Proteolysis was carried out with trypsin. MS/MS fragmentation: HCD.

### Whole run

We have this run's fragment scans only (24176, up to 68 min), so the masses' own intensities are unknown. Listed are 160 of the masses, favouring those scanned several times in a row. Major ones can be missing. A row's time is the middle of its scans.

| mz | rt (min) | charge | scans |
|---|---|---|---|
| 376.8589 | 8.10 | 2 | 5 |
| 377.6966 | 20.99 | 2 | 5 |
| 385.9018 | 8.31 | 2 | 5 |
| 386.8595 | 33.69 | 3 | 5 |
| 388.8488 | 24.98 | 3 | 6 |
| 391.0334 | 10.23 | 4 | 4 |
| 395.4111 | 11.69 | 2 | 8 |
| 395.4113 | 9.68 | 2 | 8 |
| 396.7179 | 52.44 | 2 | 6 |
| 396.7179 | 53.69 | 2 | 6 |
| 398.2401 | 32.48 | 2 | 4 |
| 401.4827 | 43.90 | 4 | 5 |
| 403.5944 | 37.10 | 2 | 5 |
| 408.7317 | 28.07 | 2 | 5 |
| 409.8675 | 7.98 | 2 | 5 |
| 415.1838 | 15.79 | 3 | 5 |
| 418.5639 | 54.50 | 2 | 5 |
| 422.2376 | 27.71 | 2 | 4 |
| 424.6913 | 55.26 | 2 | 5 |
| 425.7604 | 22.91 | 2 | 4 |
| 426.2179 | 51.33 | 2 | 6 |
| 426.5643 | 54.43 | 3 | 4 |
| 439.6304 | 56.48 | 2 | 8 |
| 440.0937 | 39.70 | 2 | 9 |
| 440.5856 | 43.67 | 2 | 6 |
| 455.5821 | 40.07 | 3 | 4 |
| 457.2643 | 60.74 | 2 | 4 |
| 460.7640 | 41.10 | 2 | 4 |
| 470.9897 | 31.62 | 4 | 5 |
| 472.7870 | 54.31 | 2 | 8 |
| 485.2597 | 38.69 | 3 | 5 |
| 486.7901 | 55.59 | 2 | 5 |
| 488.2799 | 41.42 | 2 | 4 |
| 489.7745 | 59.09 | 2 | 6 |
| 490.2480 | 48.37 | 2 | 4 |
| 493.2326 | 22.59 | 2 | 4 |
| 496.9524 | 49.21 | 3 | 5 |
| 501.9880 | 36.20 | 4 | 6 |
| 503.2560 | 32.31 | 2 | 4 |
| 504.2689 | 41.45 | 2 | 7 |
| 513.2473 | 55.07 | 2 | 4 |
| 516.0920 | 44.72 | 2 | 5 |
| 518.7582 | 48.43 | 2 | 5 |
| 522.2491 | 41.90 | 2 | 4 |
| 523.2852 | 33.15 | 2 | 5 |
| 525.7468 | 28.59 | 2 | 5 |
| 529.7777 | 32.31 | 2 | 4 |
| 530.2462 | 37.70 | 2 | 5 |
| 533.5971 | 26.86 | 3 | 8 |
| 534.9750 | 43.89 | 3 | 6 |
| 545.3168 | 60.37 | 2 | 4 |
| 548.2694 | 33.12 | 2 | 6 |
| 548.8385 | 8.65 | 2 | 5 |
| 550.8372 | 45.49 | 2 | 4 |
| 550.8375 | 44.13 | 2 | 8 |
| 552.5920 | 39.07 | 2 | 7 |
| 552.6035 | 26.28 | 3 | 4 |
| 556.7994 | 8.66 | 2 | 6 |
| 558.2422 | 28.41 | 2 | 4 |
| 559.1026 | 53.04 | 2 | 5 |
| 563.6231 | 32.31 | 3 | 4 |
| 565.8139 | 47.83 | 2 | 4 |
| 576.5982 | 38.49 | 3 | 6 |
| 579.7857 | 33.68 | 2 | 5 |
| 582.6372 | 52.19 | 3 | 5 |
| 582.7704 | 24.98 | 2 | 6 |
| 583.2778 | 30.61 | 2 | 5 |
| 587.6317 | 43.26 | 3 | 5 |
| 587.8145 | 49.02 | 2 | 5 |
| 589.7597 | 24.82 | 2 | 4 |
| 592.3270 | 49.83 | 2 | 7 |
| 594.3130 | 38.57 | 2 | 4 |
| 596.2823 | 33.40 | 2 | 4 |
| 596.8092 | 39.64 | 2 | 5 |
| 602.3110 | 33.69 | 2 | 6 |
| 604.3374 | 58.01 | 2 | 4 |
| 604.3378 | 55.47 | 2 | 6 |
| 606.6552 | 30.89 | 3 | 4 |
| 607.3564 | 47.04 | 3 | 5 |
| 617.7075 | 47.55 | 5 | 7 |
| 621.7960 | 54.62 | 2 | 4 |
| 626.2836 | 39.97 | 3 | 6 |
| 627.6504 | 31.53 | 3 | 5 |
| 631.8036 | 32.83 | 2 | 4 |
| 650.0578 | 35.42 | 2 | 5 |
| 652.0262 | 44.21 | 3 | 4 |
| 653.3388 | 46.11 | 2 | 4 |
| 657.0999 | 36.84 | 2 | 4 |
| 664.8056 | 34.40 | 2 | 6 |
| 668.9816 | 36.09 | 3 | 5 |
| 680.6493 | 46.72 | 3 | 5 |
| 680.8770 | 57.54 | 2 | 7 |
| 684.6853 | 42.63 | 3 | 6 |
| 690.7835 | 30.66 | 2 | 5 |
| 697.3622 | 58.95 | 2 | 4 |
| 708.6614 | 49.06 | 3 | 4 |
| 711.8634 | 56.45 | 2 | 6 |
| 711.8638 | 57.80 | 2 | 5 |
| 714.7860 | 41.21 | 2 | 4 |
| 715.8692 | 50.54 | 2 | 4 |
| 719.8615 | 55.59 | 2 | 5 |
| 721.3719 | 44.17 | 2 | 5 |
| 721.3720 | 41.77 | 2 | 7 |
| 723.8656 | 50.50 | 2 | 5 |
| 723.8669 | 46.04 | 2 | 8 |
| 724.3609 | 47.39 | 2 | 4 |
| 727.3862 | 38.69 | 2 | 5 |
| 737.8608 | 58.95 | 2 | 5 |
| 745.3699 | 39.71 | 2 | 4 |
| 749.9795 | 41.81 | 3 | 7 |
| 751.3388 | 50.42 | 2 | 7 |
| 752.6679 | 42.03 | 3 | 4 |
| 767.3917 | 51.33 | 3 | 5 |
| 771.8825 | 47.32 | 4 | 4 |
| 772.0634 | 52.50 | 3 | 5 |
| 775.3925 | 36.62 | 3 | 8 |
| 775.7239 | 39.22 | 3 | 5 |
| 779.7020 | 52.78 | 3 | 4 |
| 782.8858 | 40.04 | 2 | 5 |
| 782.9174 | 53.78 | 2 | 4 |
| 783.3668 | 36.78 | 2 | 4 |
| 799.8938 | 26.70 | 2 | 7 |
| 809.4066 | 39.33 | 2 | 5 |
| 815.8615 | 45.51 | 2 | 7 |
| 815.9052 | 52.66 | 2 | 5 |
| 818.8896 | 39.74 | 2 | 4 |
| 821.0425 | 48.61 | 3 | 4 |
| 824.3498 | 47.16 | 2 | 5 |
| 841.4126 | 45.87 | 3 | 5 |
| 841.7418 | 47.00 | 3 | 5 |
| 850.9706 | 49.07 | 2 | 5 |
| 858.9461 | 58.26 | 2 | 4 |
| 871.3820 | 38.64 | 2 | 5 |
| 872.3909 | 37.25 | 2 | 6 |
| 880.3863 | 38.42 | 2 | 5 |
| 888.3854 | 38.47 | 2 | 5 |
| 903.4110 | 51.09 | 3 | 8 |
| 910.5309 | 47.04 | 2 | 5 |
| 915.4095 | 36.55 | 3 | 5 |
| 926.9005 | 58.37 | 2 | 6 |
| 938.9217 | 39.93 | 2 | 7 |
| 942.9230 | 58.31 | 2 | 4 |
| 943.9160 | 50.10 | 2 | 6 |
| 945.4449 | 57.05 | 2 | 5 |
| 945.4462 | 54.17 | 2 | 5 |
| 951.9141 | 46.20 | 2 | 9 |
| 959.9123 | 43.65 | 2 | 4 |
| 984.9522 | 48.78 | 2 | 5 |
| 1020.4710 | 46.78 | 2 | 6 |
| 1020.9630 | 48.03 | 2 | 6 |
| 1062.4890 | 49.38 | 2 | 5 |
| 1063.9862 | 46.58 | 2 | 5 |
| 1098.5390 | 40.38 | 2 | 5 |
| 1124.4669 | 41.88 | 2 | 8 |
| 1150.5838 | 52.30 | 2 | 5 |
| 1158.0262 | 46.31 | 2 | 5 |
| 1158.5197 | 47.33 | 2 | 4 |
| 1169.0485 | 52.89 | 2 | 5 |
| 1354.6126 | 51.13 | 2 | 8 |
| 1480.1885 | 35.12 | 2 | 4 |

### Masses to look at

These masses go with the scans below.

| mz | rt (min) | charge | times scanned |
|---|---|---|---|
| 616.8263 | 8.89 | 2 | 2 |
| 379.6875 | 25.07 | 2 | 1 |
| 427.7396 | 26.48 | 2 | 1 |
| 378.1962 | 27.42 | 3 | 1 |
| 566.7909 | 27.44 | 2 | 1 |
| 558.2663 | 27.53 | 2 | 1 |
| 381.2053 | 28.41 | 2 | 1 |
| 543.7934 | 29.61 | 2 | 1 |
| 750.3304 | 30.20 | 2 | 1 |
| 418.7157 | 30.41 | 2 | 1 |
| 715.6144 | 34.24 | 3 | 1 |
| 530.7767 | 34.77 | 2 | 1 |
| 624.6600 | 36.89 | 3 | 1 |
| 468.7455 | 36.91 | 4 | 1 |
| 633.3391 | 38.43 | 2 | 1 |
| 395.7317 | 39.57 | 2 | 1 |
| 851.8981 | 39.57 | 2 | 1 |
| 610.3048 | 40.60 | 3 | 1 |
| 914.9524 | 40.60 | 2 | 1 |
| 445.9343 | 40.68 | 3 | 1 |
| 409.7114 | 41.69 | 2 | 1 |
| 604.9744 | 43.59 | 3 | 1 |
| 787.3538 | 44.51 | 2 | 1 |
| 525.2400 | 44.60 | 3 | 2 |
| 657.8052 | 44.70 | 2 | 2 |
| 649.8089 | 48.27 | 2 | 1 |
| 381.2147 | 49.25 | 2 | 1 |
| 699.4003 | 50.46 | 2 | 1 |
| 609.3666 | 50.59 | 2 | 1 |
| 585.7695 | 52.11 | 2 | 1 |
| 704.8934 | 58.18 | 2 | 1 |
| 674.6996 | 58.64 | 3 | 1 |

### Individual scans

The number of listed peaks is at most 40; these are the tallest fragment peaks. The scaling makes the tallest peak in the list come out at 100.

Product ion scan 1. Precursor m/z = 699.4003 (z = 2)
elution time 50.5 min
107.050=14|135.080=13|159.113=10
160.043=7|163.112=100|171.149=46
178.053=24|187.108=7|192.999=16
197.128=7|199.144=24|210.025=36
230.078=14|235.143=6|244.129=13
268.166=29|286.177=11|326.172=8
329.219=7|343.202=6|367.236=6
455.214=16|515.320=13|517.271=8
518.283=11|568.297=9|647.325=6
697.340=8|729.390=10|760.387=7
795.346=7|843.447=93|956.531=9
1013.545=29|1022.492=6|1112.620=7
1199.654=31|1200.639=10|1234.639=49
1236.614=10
Potential peptides: {"VVSVGIPVEELEK": 0.99}
What each peak is: [(159.113, "int(VS-CO)"), (171.149, "a2"), (187.108, "int(VS)"), (197.128, "int(PV)"), (199.144, "b2"), (244.129, "int(SVG)"), (268.166, "b3-H2O"), (286.177, "b3"), (326.172, "int(PVE)"), (367.236, "b4-H2O"), (455.214, "int(PVEE)"), (518.283, "y4"), (568.297, "int(PVEEL)"), (647.325, "y5"), (697.340, "int(PVEELE)"), (843.447, "y7"), (956.531, "y8"), (1013.545, "y9"), (1112.620, "y10"), (1199.654, "y11")]

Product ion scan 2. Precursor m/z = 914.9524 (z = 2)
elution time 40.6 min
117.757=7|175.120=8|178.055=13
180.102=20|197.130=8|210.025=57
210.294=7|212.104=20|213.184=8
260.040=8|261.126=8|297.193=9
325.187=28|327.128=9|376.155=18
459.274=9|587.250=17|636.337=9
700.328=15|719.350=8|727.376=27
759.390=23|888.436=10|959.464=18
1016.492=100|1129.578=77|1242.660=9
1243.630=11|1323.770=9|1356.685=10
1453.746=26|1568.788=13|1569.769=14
Potential peptides: {"IM[Oxidation]DPNIIGAEHYNVAR": 0.99}
What each peak is: [(175.120, "y1"), (197.130, "b2-CH4SO"), (212.104, "int(PN)"), (261.126, "b2"), (325.187, "int(PNI)"), (327.128, "int(DPN)"), (376.155, "b3"), (459.274, "y4"), (587.250, "b5"), (636.337, "b6-CH4SO"), (700.328, "b6"), (727.376, "y13²⁺"), (759.390, "y6"), (888.436, "y7"), (959.464, "y8"), (1016.492, "y9"), (1129.578, "y10"), (1242.660, "y11"), (1356.685, "y12"), (1453.746, "y13"), (1568.788, "y14")]

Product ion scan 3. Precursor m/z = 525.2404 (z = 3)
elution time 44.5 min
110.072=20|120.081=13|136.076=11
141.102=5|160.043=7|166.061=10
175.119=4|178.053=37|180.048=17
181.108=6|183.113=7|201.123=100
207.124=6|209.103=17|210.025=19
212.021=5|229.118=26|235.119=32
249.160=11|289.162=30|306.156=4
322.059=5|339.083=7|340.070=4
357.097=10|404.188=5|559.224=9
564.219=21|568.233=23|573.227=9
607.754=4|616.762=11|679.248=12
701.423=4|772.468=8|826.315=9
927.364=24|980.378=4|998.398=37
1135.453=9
Potential peptides: {"DLLPHATFDC[Carbamidomethyl]DNR": 0.99}
What each peak is: [(110.072, "immonium H"), (120.081, "immonium F"), (175.119, "y1"), (181.108, "int(HA-CO)"), (201.123, "a2"), (207.124, "int(PH-CO)"), (209.103, "int(HA)"), (229.118, "b2"), (235.119, "int(PH)"), (289.162, "y2"), (306.156, "int(PHA)"), (404.188, "y3"), (559.224, "y9-H2O²⁺"), (564.219, "y4"), (568.233, "y9²⁺"), (607.754, "y10-H2O²⁺"), (616.762, "y10²⁺"), (679.248, "y5"), (826.315, "y6"), (927.364, "y7"), (998.398, "y8"), (1135.453, "y9")]

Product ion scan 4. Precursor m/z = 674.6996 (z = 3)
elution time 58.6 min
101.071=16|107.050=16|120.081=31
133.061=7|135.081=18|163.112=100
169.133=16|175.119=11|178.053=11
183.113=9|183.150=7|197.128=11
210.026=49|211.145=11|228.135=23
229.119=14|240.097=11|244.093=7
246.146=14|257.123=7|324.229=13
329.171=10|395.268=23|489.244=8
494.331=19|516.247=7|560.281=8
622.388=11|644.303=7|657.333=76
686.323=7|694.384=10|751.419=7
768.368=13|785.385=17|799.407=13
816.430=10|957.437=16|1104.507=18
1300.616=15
Potential peptides: {"AGVPLLAVPVFGDQPANAER isolated at M+1": 0.99}
What each peak is: [(101.071, "a2"), (120.081, "immonium F"), (175.119, "y1"), (228.135, "b3"), (257.123, "int(ANA)"), (324.229, "int(PLL)"), (329.171, "y6²⁺"), (395.268, "int(PLLA)"), (489.244, "y4"), (494.331, "int(PLLAV)"), (516.247, "int(PVFGD)"), (560.281, "y5"), (622.388, "b7"), (644.303, "int(PVFGDQ)"), (657.333, "y6"), (768.368, "y7-NH3"), (785.385, "y7"), (957.437, "y9"), (1104.507, "y10"), (1300.616, "y12")]

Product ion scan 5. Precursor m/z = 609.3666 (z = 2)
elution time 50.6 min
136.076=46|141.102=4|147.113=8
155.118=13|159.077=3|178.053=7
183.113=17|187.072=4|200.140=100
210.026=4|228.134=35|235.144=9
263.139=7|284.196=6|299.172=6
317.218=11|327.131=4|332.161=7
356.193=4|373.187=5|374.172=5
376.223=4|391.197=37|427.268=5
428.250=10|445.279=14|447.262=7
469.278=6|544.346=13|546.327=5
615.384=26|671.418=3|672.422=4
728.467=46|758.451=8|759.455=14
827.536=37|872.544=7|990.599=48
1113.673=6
Potential peptides: {"NLYVIAVQGIK": 0.99}
What each peak is: [(136.076, "immonium Y"), (147.113, "y1"), (200.140, "a2"), (228.134, "b2"), (235.144, "int(YV-CO)"), (263.139, "int(YV)"), (284.196, "int(VIA)"), (299.172, "int(AVQ)"), (317.218, "y3"), (356.193, "int(AVQG)"), (373.187, "b3-H2O"), (374.172, "b3-NH3"), (376.223, "int(LYV)"), (391.197, "b3"), (427.268, "y4-H2O"), (428.250, "y4-NH3"), (445.279, "y4"), (447.262, "int(YVIA)"), (544.346, "y5"), (615.384, "y6"), (728.467, "y7"), (827.536, "y8"), (990.599, "y9")]

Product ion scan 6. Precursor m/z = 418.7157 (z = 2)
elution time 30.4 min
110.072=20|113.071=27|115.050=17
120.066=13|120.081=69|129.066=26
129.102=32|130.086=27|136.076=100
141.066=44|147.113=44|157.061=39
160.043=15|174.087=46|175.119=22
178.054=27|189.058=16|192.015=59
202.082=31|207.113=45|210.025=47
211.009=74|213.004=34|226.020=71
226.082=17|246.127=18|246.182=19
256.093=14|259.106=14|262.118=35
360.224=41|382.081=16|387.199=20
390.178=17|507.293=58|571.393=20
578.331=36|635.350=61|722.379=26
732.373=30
Potential peptides: {"NSGAFNVK": 0.99}
What each peak is: [(120.081, "immonium F"), (129.102, "y1-H2O"), (130.086, "y1-NH3"), (147.113, "y1"), (174.087, "a2"), (202.082, "b2"), (246.182, "y2"), (259.106, "b3"), (360.224, "y3"), (390.178, "int(GAFN)"), (507.293, "y4"), (578.331, "y5"), (635.350, "y6"), (722.379, "y7")]

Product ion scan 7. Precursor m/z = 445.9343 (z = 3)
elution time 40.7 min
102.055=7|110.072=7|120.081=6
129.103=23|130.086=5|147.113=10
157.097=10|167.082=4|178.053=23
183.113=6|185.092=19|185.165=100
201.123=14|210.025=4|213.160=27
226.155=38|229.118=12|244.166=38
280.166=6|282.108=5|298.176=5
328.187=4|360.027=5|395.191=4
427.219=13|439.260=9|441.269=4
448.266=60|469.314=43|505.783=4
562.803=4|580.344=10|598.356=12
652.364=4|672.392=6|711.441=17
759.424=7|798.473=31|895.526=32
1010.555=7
Potential peptides: {"LVLDPSLEPKPK": 0.99}
What each peak is: [(102.055, "immonium E"), (129.103, "y1-H2O"), (130.086, "y1-NH3"), (147.113, "y1"), (157.097, "int(PS-CO)"), (167.082, "int(PS-H2O)"), (183.113, "int(SL-H2O)"), (185.092, "int(PS)"), (185.165, "a2"), (201.123, "int(SL)"), (213.160, "b2"), (226.155, "y2-H2O"), (229.118, "int(LD)"), (244.166, "y2"), (280.166, "int(PSL-H2O)"), (298.176, "int(PSL)"), (328.187, "int(VLD)"), (427.219, "int(PSLE)"), (439.260, "y8-H2O²⁺"), (441.269, "b4"), (448.266, "y8²⁺"), (469.314, "y4"), (505.783, "y9²⁺"), (580.344, "y5-H2O"), (598.356, "y5"), (652.364, "int(PSLEPK)"), (711.441, "y6"), (798.473, "y7"), (895.526, "y8"), (1010.555, "y9")]

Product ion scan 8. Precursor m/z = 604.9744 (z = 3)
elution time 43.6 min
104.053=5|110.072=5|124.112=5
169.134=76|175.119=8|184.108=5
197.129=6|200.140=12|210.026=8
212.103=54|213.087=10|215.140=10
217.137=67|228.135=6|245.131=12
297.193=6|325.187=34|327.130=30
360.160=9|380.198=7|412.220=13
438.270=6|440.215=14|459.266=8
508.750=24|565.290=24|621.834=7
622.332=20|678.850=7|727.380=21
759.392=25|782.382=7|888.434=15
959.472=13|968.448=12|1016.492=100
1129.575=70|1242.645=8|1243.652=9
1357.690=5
Relative to scan 2, this peptide measures about 15.99 Da lighter. The peaks in common include scan 2's y4, y6, y7, y8, y9, y10, y11 and y13²⁺. Moved by the same mass: that scan's b2 to 245.131, b3 to 360.160.
Potential peptides: {"IMDPNIIGAEHYNVAR": 0.99}
What each peak is: [(104.053, "immonium M"), (110.072, "immonium H"), (175.119, "y1"), (184.108, "int(PN-CO)"), (200.140, "int(NI-CO)"), (212.103, "int(PN)"), (213.087, "int(DP)"), (217.137, "a2"), (228.135, "int(NI)"), (245.131, "b2"), (325.187, "int(PNI)"), (327.130, "int(DPN)"), (360.160, "b3"), (380.198, "y6²⁺"), (438.270, "int(PNII)"), (440.215, "int(DPNI)"), (459.266, "y4"), (508.750, "y9²⁺"), (565.290, "y10²⁺"), (621.834, "y11²⁺"), (622.332, "y5"), (678.850, "y12²⁺"), (727.380, "y13²⁺"), (759.392, "y6"), (888.434, "y7"), (959.472, "y8"), (1016.492, "y9"), (1129.575, "y10"), (1242.645, "y11"), (1243.652, "y11 M+1")]

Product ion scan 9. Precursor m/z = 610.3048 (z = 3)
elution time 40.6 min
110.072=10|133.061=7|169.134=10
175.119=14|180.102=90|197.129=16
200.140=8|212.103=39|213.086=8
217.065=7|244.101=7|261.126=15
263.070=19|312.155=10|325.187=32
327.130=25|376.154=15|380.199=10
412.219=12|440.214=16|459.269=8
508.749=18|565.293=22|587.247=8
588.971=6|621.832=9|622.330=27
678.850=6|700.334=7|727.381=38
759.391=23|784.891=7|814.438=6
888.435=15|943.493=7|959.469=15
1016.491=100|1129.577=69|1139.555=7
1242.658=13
The same neutral mass as scan 2, in a different charge state and at about the same time. Recurring here: that scan's y4, y6, y7, y8, y9, y10, y11 and y13²⁺.
Potential peptides: {"IM[Oxidation]DPNIIGAEHYNVAR": 0.99}
What each peak is: [(110.072, "immonium H"), (175.119, "y1"), (197.129, "b2-CH4SO"), (212.103, "int(PN)"), (213.086, "int(DP)"), (261.126, "b2"), (263.070, "int(M[Oxidation]D)"), (312.155, "b3-CH4SO"), (325.187, "int(PNI)"), (327.130, "int(DPN)"), (376.154, "b3"), (380.199, "y6²⁺"), (440.214, "int(DPNI)"), (459.269, "y4"), (508.749, "y9²⁺"), (565.293, "y10²⁺"), (587.247, "b5"), (588.971, "prec-CH4SO³⁺"), (621.832, "y11²⁺"), (622.330, "y5"), (678.850, "y12²⁺"), (700.334, "b6"), (727.381, "y13²⁺"), (759.391, "y6"), (784.891, "y14²⁺"), (888.435, "y7"), (959.469, "y8"), (1016.491, "y9"), (1129.577, "y10"), (1242.658, "y11")]

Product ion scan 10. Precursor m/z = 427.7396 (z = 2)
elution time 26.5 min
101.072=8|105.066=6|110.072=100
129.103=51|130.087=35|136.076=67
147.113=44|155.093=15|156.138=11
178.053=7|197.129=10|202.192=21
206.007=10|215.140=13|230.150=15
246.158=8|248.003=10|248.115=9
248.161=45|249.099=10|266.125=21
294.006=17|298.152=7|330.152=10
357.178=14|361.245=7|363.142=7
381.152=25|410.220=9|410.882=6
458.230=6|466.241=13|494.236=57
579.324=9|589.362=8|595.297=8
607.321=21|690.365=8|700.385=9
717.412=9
Potential peptides: {"HQDLITK": 0.99}
What each peak is: [(101.072, "immonium Q"), (110.072, "immonium H"), (129.103, "y1-H2O"), (130.087, "y1-NH3"), (147.113, "y1"), (197.129, "int(IT-H2O)"), (215.140, "int(IT)"), (230.150, "y2-H2O"), (248.115, "b2-H2O"), (248.161, "y2"), (249.099, "b2-NH3"), (266.125, "b2"), (357.178, "int(QDL)"), (361.245, "y3"), (363.142, "b3-H2O"), (381.152, "b3"), (466.241, "a4"), (494.236, "b4"), (579.324, "a5"), (589.362, "y5"), (607.321, "b5"), (690.365, "b6-H2O"), (700.385, "y6-NH3"), (717.412, "y6")]

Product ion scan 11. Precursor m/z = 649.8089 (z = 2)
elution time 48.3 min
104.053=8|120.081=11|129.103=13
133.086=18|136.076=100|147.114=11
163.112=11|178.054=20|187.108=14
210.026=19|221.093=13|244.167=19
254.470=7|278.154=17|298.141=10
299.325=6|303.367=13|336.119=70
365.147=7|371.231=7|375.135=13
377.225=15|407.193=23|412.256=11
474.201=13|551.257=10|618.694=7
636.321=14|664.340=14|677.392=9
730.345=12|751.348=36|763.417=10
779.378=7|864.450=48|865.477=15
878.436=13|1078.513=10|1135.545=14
Potential peptides: {"YGDVIDC[Carbamidomethyl]VVMK": 0.99}
What each peak is: [(104.053, "immonium M"), (129.103, "y1-H2O"), (136.076, "immonium Y"), (147.114, "y1"), (221.093, "b2"), (278.154, "y2"), (336.119, "b3"), (375.135, "int(DC[Carbamidomethyl]V)"), (377.225, "y3"), (474.201, "int(DC[Carbamidomethyl]VV)"), (636.321, "y5"), (751.348, "y6"), (1078.513, "y9"), (1135.545, "y10")]

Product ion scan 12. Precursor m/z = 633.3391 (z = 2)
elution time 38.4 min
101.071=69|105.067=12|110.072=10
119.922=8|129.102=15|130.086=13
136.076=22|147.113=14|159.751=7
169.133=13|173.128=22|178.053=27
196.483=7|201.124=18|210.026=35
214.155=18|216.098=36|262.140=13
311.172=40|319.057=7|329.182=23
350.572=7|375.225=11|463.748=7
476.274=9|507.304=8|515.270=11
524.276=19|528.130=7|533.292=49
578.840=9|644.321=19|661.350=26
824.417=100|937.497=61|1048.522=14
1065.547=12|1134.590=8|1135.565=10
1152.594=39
Potential peptides: {"ISQIYQGTLDK": 0.99}
What each peak is: [(101.071, "immonium Q"), (129.102, "y1-H2O"), (130.086, "y1-NH3"), (136.076, "immonium Y"), (147.113, "y1"), (173.128, "a2"), (201.124, "b2"), (216.098, "int(SQ)"), (262.140, "y2"), (311.172, "b3-H2O"), (329.182, "b3"), (375.225, "y3"), (476.274, "y4"), (524.276, "y9-H2O²⁺"), (533.292, "y5"), (644.321, "y6-NH3"), (661.350, "y6"), (824.417, "y7"), (937.497, "y8"), (1048.522, "y9-NH3"), (1065.547, "y9"), (1134.590, "y10-H2O"), (1135.565, "y10-NH3"), (1152.594, "y10")]

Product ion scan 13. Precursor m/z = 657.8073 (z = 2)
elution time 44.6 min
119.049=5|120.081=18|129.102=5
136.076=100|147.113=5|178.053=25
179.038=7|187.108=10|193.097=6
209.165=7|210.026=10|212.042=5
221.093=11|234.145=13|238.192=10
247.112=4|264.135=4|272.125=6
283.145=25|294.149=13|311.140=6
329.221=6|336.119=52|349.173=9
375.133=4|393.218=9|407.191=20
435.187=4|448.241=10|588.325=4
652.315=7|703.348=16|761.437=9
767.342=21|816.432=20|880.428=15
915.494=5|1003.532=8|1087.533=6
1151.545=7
Compared with scan 11, this peptide measures about 16.00 Da heavier. Recurring here: scan 11's b2, b3 and y1. Moved by the same mass: scan 11's y2 to 294.149, y3 to 393.218, y5 to 652.315, y6 to 767.342, y10 to 1151.545.
Potential peptides: {"YGDVIDC[Carbamidomethyl]VVM[Oxidation]K": 0.99}
What each peak is: [(129.102, "y1-H2O"), (136.076, "immonium Y"), (147.113, "y1"), (193.097, "a2"), (221.093, "b2"), (247.112, "int(VM[Oxidation])"), (272.125, "int(GDV)"), (294.149, "y2"), (329.221, "y3-CH4SO"), (336.119, "b3"), (375.133, "int(DC[Carbamidomethyl]V)"), (393.218, "y3"), (407.191, "a4"), (435.187, "b4"), (652.315, "y5"), (703.348, "y6-CH4SO"), (767.342, "y6"), (816.432, "y7-CH4SO"), (880.428, "y7"), (915.494, "y8-CH4SO"), (1151.545, "y10")]

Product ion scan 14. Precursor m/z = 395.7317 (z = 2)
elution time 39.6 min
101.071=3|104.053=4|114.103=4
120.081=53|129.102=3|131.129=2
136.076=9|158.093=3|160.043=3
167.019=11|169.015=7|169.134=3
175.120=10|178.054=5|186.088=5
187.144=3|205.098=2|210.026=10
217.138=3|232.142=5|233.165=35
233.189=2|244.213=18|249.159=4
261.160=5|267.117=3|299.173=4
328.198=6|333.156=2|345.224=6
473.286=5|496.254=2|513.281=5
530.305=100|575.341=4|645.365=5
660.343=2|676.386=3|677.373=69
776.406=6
Potential peptides: {"IFGQLGR": 0.99}
What each peak is: [(101.071, "immonium Q"), (120.081, "immonium F"), (158.093, "y1-NH3"), (175.120, "y1"), (186.088, "int(GQ)"), (205.098, "int(FG)"), (232.142, "y2"), (233.165, "a2"), (261.160, "b2"), (299.173, "int(GQL)"), (328.198, "y3-NH3"), (333.156, "int(FGQ)"), (345.224, "y3"), (473.286, "y4"), (513.281, "y5-NH3"), (530.305, "y5"), (660.343, "y6-NH3"), (677.373, "y6")]

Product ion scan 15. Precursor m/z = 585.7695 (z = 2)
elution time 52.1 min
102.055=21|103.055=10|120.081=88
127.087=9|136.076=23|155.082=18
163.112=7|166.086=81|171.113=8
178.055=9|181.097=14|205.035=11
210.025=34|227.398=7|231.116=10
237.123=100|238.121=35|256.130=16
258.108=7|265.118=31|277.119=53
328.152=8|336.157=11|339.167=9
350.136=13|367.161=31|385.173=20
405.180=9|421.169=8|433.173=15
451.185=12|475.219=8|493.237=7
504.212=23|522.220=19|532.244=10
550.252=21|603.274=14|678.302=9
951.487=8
Potential peptides: {"TYADAVGPTEF": 0.99}
What each peak is: [(102.055, "immonium E"), (120.081, "immonium F"), (127.087, "int(GP-CO)"), (136.076, "immonium Y"), (155.082, "int(GP)"), (166.086, "y1"), (171.113, "int(AV)"), (237.123, "a2"), (238.121, "int(GPT-H2O)"), (256.130, "int(GPT)"), (258.108, "int(ADA)"), (265.118, "b2"), (277.119, "y2-H2O"), (328.152, "int(PTE)"), (336.157, "b3"), (350.136, "int(YAD)"), (385.173, "int(GPTE)"), (421.169, "int(YADA)"), (433.173, "b4-H2O"), (451.185, "b4"), (475.219, "y4-H2O"), (504.212, "b5-H2O"), (522.220, "b5"), (532.244, "y5-H2O"), (550.252, "y5"), (603.274, "b6-H2O"), (678.302, "b7")]

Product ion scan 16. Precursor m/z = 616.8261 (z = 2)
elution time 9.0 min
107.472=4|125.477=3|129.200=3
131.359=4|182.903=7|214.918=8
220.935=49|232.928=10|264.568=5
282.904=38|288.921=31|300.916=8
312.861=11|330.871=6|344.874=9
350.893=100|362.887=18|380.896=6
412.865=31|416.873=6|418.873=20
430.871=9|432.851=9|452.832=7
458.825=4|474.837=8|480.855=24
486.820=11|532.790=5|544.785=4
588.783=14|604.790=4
Potential peptides: no peptide assigned

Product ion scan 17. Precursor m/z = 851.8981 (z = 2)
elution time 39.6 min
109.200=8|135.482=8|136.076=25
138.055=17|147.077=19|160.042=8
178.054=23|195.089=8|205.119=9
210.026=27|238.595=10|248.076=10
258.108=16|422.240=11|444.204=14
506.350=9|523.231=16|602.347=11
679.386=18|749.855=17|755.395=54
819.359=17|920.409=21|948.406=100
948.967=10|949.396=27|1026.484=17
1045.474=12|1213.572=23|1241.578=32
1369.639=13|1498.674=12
Potential peptides: {"SERPEGYEPPVQESV": 0.90}
What each peak is: [(136.076, "immonium Y"), (205.119, "y2"), (258.108, "int(QE)"), (422.240, "int(PPVQ)"), (444.204, "y4-H2O"), (523.231, "b9²⁺"), (749.855, "b13²⁺"), (755.395, "y7"), (819.359, "b7"), (920.409, "a8"), (948.406, "b8"), (1045.474, "b9"), (1241.578, "b11"), (1369.639, "b12"), (1498.674, "b13")]

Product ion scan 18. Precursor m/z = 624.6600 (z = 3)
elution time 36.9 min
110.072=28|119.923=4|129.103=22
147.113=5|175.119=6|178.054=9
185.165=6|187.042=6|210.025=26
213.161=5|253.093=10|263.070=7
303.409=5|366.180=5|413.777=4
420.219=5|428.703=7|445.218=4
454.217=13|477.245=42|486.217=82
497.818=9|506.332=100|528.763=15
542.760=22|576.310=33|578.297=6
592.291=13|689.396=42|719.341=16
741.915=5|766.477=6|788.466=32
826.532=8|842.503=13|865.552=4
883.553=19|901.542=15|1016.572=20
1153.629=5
Potential peptides: {"M[Oxidation]DKSQIHDIVLVGGSTR": 0.99}
What each peak is: [(110.072, "immonium H"), (175.119, "y1"), (185.165, "int(IV-CO)"), (213.161, "int(IV)"), (253.093, "int(HD)"), (263.070, "b2"), (366.180, "int(IHD)"), (420.219, "y4"), (428.703, "b7²⁺"), (477.245, "y5"), (486.217, "b8²⁺"), (542.760, "b9²⁺"), (576.310, "y6"), (592.291, "b10²⁺"), (689.396, "y7"), (719.341, "b6"), (788.466, "y8"), (901.542, "y9"), (1016.572, "y10"), (1153.629, "y11")]

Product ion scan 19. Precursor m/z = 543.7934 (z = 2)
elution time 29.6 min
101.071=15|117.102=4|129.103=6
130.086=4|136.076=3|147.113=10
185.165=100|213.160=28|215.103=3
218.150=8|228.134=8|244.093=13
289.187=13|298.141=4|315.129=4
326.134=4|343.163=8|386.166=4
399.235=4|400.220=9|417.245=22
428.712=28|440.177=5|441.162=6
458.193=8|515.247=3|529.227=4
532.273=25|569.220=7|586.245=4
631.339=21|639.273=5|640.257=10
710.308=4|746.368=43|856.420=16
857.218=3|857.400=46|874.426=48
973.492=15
Potential peptides: {"IVQDVDQAAK": 0.99}
What each peak is: [(101.071, "immonium Q"), (129.103, "y1-H2O"), (130.086, "y1-NH3"), (147.113, "y1"), (185.165, "a2"), (213.160, "b2"), (215.103, "int(DV)"), (218.150, "y2"), (228.134, "int(VQ)"), (244.093, "int(QD)"), (289.187, "y3"), (315.129, "int(DQA)"), (343.163, "int(VQD)"), (386.166, "int(DQAA)"), (399.235, "y4-H2O"), (400.220, "y4-NH3"), (417.245, "y4"), (428.712, "y8-H2O²⁺"), (515.247, "y5-NH3"), (532.273, "y5"), (631.339, "y6"), (746.368, "y7"), (856.420, "y8-H2O"), (857.400, "y8-NH3"), (874.426, "y8"), (973.492, "y9")]

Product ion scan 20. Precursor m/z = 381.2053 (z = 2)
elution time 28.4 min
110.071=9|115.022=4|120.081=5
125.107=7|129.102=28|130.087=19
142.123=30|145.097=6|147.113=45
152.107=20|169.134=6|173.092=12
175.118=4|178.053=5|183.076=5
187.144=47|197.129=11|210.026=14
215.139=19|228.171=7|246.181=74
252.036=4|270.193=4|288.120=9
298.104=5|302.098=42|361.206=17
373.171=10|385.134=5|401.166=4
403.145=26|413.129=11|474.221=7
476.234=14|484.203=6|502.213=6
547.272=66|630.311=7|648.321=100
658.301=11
Potential peptides: {"LTADDVK": 0.99}
What each peak is: [(129.102, "y1-H2O"), (130.087, "y1-NH3"), (145.097, "int(TA-CO)"), (147.113, "y1"), (173.092, "int(TA)"), (187.144, "a2"), (197.129, "b2-H2O"), (215.139, "b2"), (228.171, "y2-H2O"), (246.181, "y2"), (288.120, "int(TAD)"), (302.098, "int(ADD)"), (361.206, "y3"), (401.166, "int(ADDV)"), (403.145, "int(TADD)"), (476.234, "y4"), (547.272, "y5"), (630.311, "y6-H2O"), (648.321, "y6")]

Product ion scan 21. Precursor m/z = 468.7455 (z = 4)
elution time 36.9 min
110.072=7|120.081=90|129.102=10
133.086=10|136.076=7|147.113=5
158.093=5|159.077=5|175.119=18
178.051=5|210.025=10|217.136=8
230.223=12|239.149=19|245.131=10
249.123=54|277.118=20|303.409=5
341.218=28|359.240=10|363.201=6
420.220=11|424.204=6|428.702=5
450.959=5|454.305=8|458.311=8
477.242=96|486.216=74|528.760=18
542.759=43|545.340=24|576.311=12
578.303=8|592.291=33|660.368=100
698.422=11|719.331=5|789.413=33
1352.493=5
Same neutral mass as scan 18, at another charge and at about the same time. Recurring here: that scan's b7²⁺, b8²⁺, b9²⁺, b10²⁺, y1, y4, y5 and y6.
Potential peptides: {"M[Oxidation]DKSQIHDIVLVGGSTR": 0.99}
What each peak is: [(110.072, "immonium H"), (158.093, "y1-NH3"), (175.119, "y1"), (363.201, "y3"), (420.220, "y4"), (428.702, "b7²⁺"), (477.242, "y5"), (486.216, "b8²⁺"), (542.759, "b9²⁺"), (576.311, "y6"), (592.291, "b10²⁺")]

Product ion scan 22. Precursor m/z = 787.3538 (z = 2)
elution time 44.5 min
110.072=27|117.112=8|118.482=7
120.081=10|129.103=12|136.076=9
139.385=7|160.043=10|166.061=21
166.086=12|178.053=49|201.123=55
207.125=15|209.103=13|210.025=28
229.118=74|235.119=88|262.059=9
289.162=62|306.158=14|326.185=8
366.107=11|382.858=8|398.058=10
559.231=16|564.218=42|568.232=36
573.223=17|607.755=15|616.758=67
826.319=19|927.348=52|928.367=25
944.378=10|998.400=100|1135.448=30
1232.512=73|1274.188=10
The same neutral mass as scan 3, in a different charge state and at about the same time. Shared peaks include that scan's b2, y2, y4, y6, y8, y9, y9²⁺ and y10²⁺.
Potential peptides: {"DLLPHATFDC[Carbamidomethyl]DNR": 0.99}
What each peak is: [(110.072, "immonium H"), (120.081, "immonium F"), (201.123, "a2"), (207.125, "int(PH-CO)"), (209.103, "int(HA)"), (229.118, "b2"), (235.119, "int(PH)"), (289.162, "y2"), (306.158, "int(PHA)"), (559.231, "y9-H2O²⁺"), (564.218, "y4"), (568.232, "y9²⁺"), (607.755, "y10-H2O²⁺"), (616.758, "y10²⁺"), (826.319, "y6"), (998.400, "y8"), (1135.448, "y9"), (1232.512, "y10")]

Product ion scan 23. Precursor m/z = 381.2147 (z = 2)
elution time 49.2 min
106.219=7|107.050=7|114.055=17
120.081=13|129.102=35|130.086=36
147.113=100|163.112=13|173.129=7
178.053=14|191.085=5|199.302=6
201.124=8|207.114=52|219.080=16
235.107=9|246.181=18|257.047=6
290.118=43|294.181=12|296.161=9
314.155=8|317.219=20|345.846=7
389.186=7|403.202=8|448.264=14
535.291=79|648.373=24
Potential peptides: {"[Acetyl]-ALSMAVK": 0.99}
What each peak is: [(114.055, "b1"), (129.102, "y1-H2O"), (130.086, "y1-NH3"), (147.113, "y1"), (173.129, "int(LS-CO)"), (191.085, "int(SM-CO)"), (201.124, "int(LS)"), (219.080, "int(SM)"), (246.181, "y2"), (290.118, "int(SMA)"), (296.161, "b3-H2O"), (317.219, "y3"), (389.186, "int(SMAV)"), (403.202, "int(LSMA)"), (448.264, "y4"), (535.291, "y5"), (648.373, "y6")]

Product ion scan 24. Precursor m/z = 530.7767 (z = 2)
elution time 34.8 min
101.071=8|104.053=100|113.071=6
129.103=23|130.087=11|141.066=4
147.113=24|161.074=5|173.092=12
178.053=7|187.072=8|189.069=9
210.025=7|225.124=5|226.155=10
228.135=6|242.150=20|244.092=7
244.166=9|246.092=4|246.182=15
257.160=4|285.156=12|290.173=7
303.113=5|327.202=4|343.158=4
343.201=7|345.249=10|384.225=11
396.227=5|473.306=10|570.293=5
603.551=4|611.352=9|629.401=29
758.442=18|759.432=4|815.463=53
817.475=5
Potential peptides: {"GGMGEGVQVVK": 0.99}
What each peak is: [(101.071, "immonium Q"), (104.053, "immonium M"), (129.103, "y1-H2O"), (130.087, "y1-NH3"), (147.113, "y1"), (161.074, "int(GM-CO)"), (187.072, "int(GE)"), (189.069, "int(GM)"), (228.135, "int(VQ)"), (244.092, "int(GEG)"), (246.092, "b3"), (246.182, "y2"), (285.156, "int(GVQ)"), (303.113, "b4"), (327.202, "int(VQV)"), (345.249, "y3"), (384.225, "int(GVQV)"), (473.306, "y4"), (629.401, "y6"), (758.442, "y7"), (815.463, "y8")]

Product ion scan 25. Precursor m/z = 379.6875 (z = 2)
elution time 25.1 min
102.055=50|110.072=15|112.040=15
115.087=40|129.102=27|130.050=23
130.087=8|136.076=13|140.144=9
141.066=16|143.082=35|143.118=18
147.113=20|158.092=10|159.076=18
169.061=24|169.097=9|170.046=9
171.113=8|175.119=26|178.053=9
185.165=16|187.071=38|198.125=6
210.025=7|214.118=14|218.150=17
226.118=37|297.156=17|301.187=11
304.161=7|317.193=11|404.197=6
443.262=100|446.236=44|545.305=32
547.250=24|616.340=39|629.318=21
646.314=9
Potential peptides: {"[Acetyl]-SGEPQAK": 0.98}
What each peak is: [(102.055, "a1"), (129.102, "y1-H2O"), (130.050, "b1"), (130.087, "y1-NH3"), (147.113, "y1"), (159.076, "a2"), (169.061, "b2-H2O"), (187.071, "b2"), (218.150, "y2"), (297.156, "int(PQA)"), (443.262, "y4")]
Another precursor seems to contribute: AAAVEAAR (2+), giving b2 143.082, y1 175.119, b3 214.118, y3 317.193, y4 446.236, y5 545.305, y6 616.340

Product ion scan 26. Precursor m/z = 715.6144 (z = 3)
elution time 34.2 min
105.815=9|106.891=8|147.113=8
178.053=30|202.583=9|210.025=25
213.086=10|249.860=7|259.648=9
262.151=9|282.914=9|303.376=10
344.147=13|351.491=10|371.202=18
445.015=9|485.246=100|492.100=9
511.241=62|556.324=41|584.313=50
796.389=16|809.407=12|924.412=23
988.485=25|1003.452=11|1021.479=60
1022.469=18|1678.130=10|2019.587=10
Potential peptides: unassigned

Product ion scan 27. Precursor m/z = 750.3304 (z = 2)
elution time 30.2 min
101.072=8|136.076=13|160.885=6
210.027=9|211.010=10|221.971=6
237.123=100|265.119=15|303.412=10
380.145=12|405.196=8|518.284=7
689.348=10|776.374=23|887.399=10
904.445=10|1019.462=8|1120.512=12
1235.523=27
Potential peptides: {"TYDTDQSGNIEEK": 0.99}
What each peak is: [(101.072, "immonium Q"), (136.076, "immonium Y"), (237.123, "a2"), (265.119, "b2"), (380.145, "b3"), (405.196, "y3"), (518.284, "y4"), (689.348, "y6"), (776.374, "y7"), (887.399, "y8-NH3"), (904.445, "y8"), (1019.462, "y9"), (1120.512, "y10"), (1235.523, "y11")]

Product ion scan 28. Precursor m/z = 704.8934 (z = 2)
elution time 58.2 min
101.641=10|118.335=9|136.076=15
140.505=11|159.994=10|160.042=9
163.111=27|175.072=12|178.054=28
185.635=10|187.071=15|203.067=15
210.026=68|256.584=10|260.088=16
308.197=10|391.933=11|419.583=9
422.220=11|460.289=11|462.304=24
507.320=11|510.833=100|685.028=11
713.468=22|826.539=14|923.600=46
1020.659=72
Potential peptides: {"SDGEPPIVNLVLR": 0.99}
What each peak is: [(175.072, "a2"), (187.071, "int(GE)"), (203.067, "b2"), (260.088, "b3"), (308.197, "int(PPI)"), (462.304, "y8²⁺"), (510.833, "y9²⁺"), (713.468, "y6"), (923.600, "y8"), (1020.659, "y9")]

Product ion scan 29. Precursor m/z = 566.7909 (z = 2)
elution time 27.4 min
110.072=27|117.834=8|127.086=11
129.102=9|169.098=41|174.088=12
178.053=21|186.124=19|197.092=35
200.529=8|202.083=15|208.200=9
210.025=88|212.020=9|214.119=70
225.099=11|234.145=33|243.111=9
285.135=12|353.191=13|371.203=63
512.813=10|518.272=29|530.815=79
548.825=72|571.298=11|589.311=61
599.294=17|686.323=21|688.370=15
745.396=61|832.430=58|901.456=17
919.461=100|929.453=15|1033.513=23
Potential peptides: {"VNSSGVAFHSK": 0.99}
What each peak is: [(110.072, "immonium H"), (129.102, "y1-H2O"), (174.088, "int(NS-CO)"), (186.124, "a2"), (197.092, "b2-NH3"), (202.083, "int(NS)"), (214.119, "b2"), (225.099, "int(HS)"), (234.145, "y2"), (285.135, "int(FH)"), (353.191, "y3-H2O"), (371.203, "y3"), (518.272, "y4"), (571.298, "y5-H2O"), (589.311, "y5"), (688.370, "y6"), (745.396, "y7"), (832.430, "y8"), (901.456, "y9-H2O"), (919.461, "y9"), (1033.513, "y10")]

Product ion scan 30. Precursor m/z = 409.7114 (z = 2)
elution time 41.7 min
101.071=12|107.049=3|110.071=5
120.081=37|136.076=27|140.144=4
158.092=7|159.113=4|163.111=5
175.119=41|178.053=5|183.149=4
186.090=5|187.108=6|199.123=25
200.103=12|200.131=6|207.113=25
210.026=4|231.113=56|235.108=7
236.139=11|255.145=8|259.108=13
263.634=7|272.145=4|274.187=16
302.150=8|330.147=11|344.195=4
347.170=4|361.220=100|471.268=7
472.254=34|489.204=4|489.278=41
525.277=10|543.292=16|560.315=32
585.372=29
Potential peptides: {"[Gln->pyro-Glu]-QFAQSVR": 0.99}
What each peak is: [(101.071, "immonium Q"), (120.081, "immonium F"), (158.092, "y1-NH3"), (159.113, "int(SV-CO)"), (175.119, "y1"), (187.108, "int(SV)"), (200.103, "int(AQ)"), (231.113, "a2"), (236.139, "y4-H2O²⁺"), (259.108, "b2"), (272.145, "y5-NH3²⁺"), (274.187, "y2"), (302.150, "a3"), (330.147, "b3"), (344.195, "y3-NH3"), (347.170, "int(FAQ)"), (361.220, "y3"), (471.268, "y4-H2O"), (472.254, "y4-NH3"), (489.278, "y4"), (543.292, "y5-NH3"), (560.315, "y5")]

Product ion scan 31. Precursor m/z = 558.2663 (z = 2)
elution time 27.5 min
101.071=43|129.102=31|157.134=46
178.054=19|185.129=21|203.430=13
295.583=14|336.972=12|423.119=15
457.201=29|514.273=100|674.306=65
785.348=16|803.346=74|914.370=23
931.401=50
Potential peptides: {"ALQEC[Carbamidomethyl]PNAGR": 0.90}
What each peak is: [(101.071, "immonium Q"), (157.134, "a2"), (185.129, "b2"), (457.201, "y8-H2O²⁺"), (514.273, "y5"), (674.306, "y6"), (785.348, "y7-H2O"), (803.346, "y7"), (914.370, "y8-NH3"), (931.401, "y8")]

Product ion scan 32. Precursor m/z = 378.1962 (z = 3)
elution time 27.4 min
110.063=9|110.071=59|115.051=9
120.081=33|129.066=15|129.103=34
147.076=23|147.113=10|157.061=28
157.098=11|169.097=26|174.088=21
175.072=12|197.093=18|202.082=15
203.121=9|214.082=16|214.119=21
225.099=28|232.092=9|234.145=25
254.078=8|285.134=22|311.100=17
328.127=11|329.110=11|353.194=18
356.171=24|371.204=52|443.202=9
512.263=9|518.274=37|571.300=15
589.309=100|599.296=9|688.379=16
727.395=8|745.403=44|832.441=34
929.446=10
Same neutral mass as scan 29, in a different charge state and at about the same time. The peaks in common include that scan's b2, y2, y3, y4, y5, y6, y7 and y8.
Potential peptides: {"VNSSGVAFHSK": 0.99}
What each peak is: [(110.071, "immonium H"), (120.081, "immonium F"), (129.103, "y1-H2O"), (147.076, "int(SS-CO)"), (147.113, "y1"), (157.061, "int(SS-H2O)"), (157.098, "int(GV)"), (174.088, "int(NS-CO)"), (175.072, "int(SS)"), (197.093, "b2-NH3"), (202.082, "int(NS)"), (214.082, "int(SSG-H2O)"), (214.119, "b2"), (225.099, "int(HS)"), (232.092, "int(SSG)"), (234.145, "y2"), (285.134, "int(FH)"), (353.194, "y3-H2O"), (356.171, "int(AFH)"), (371.204, "y3"), (443.202, "int(AFHS)"), (518.274, "y4"), (571.300, "y5-H2O"), (589.309, "y5"), (688.379, "y6"), (727.395, "y7-H2O"), (745.403, "y7"), (832.441, "y8")]

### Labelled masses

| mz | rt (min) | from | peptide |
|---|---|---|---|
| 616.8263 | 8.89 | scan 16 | no label |
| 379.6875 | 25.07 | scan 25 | [Acetyl]-SGEPQAK |
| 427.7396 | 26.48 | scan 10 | HQDLITK |
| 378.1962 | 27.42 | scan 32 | VNSSGVAFHSK |
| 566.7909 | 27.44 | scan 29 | VNSSGVAFHSK |
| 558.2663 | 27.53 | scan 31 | ALQEC[Carbamidomethyl]PNAGR |
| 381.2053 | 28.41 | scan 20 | LTADDVK |
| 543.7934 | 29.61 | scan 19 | IVQDVDQAAK |
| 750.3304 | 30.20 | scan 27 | TYDTDQSGNIEEK |
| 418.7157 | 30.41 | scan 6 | NSGAFNVK |
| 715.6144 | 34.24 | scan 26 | no label |
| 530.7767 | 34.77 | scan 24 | GGMGEGVQVVK |
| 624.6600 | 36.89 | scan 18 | M[Oxidation]DKSQIHDIVLVGGSTR |
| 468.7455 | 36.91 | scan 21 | M[Oxidation]DKSQIHDIVLVGGSTR |
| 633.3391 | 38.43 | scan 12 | ISQIYQGTLDK |
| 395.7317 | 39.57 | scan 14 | IFGQLGR |
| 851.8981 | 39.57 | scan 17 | SERPEGYEPPVQESV |
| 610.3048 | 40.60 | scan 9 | IM[Oxidation]DPNIIGAEHYNVAR |
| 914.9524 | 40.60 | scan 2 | IM[Oxidation]DPNIIGAEHYNVAR |
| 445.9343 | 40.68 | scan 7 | LVLDPSLEPKPK |
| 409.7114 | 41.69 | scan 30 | [Gln->pyro-Glu]-QFAQSVR |
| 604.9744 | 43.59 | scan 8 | IMDPNIIGAEHYNVAR |
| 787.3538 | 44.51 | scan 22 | DLLPHATFDC[Carbamidomethyl]DNR |
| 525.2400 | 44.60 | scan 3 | DLLPHATFDC[Carbamidomethyl]DNR |
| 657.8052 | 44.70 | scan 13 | YGDVIDC[Carbamidomethyl]VVM[Oxidation]K |
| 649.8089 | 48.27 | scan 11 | YGDVIDC[Carbamidomethyl]VVMK |
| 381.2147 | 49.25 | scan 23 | [Acetyl]-ALSMAVK |
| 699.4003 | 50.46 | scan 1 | VVSVGIPVEELEK |
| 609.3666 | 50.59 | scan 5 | NLYVIAVQGIK |
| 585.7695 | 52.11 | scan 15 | TYADAVGPTEF |
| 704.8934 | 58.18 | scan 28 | SDGEPPIVNLVLR |
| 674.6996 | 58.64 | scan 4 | AGVPLLAVPVFGDQPANAER isolated at M+1 |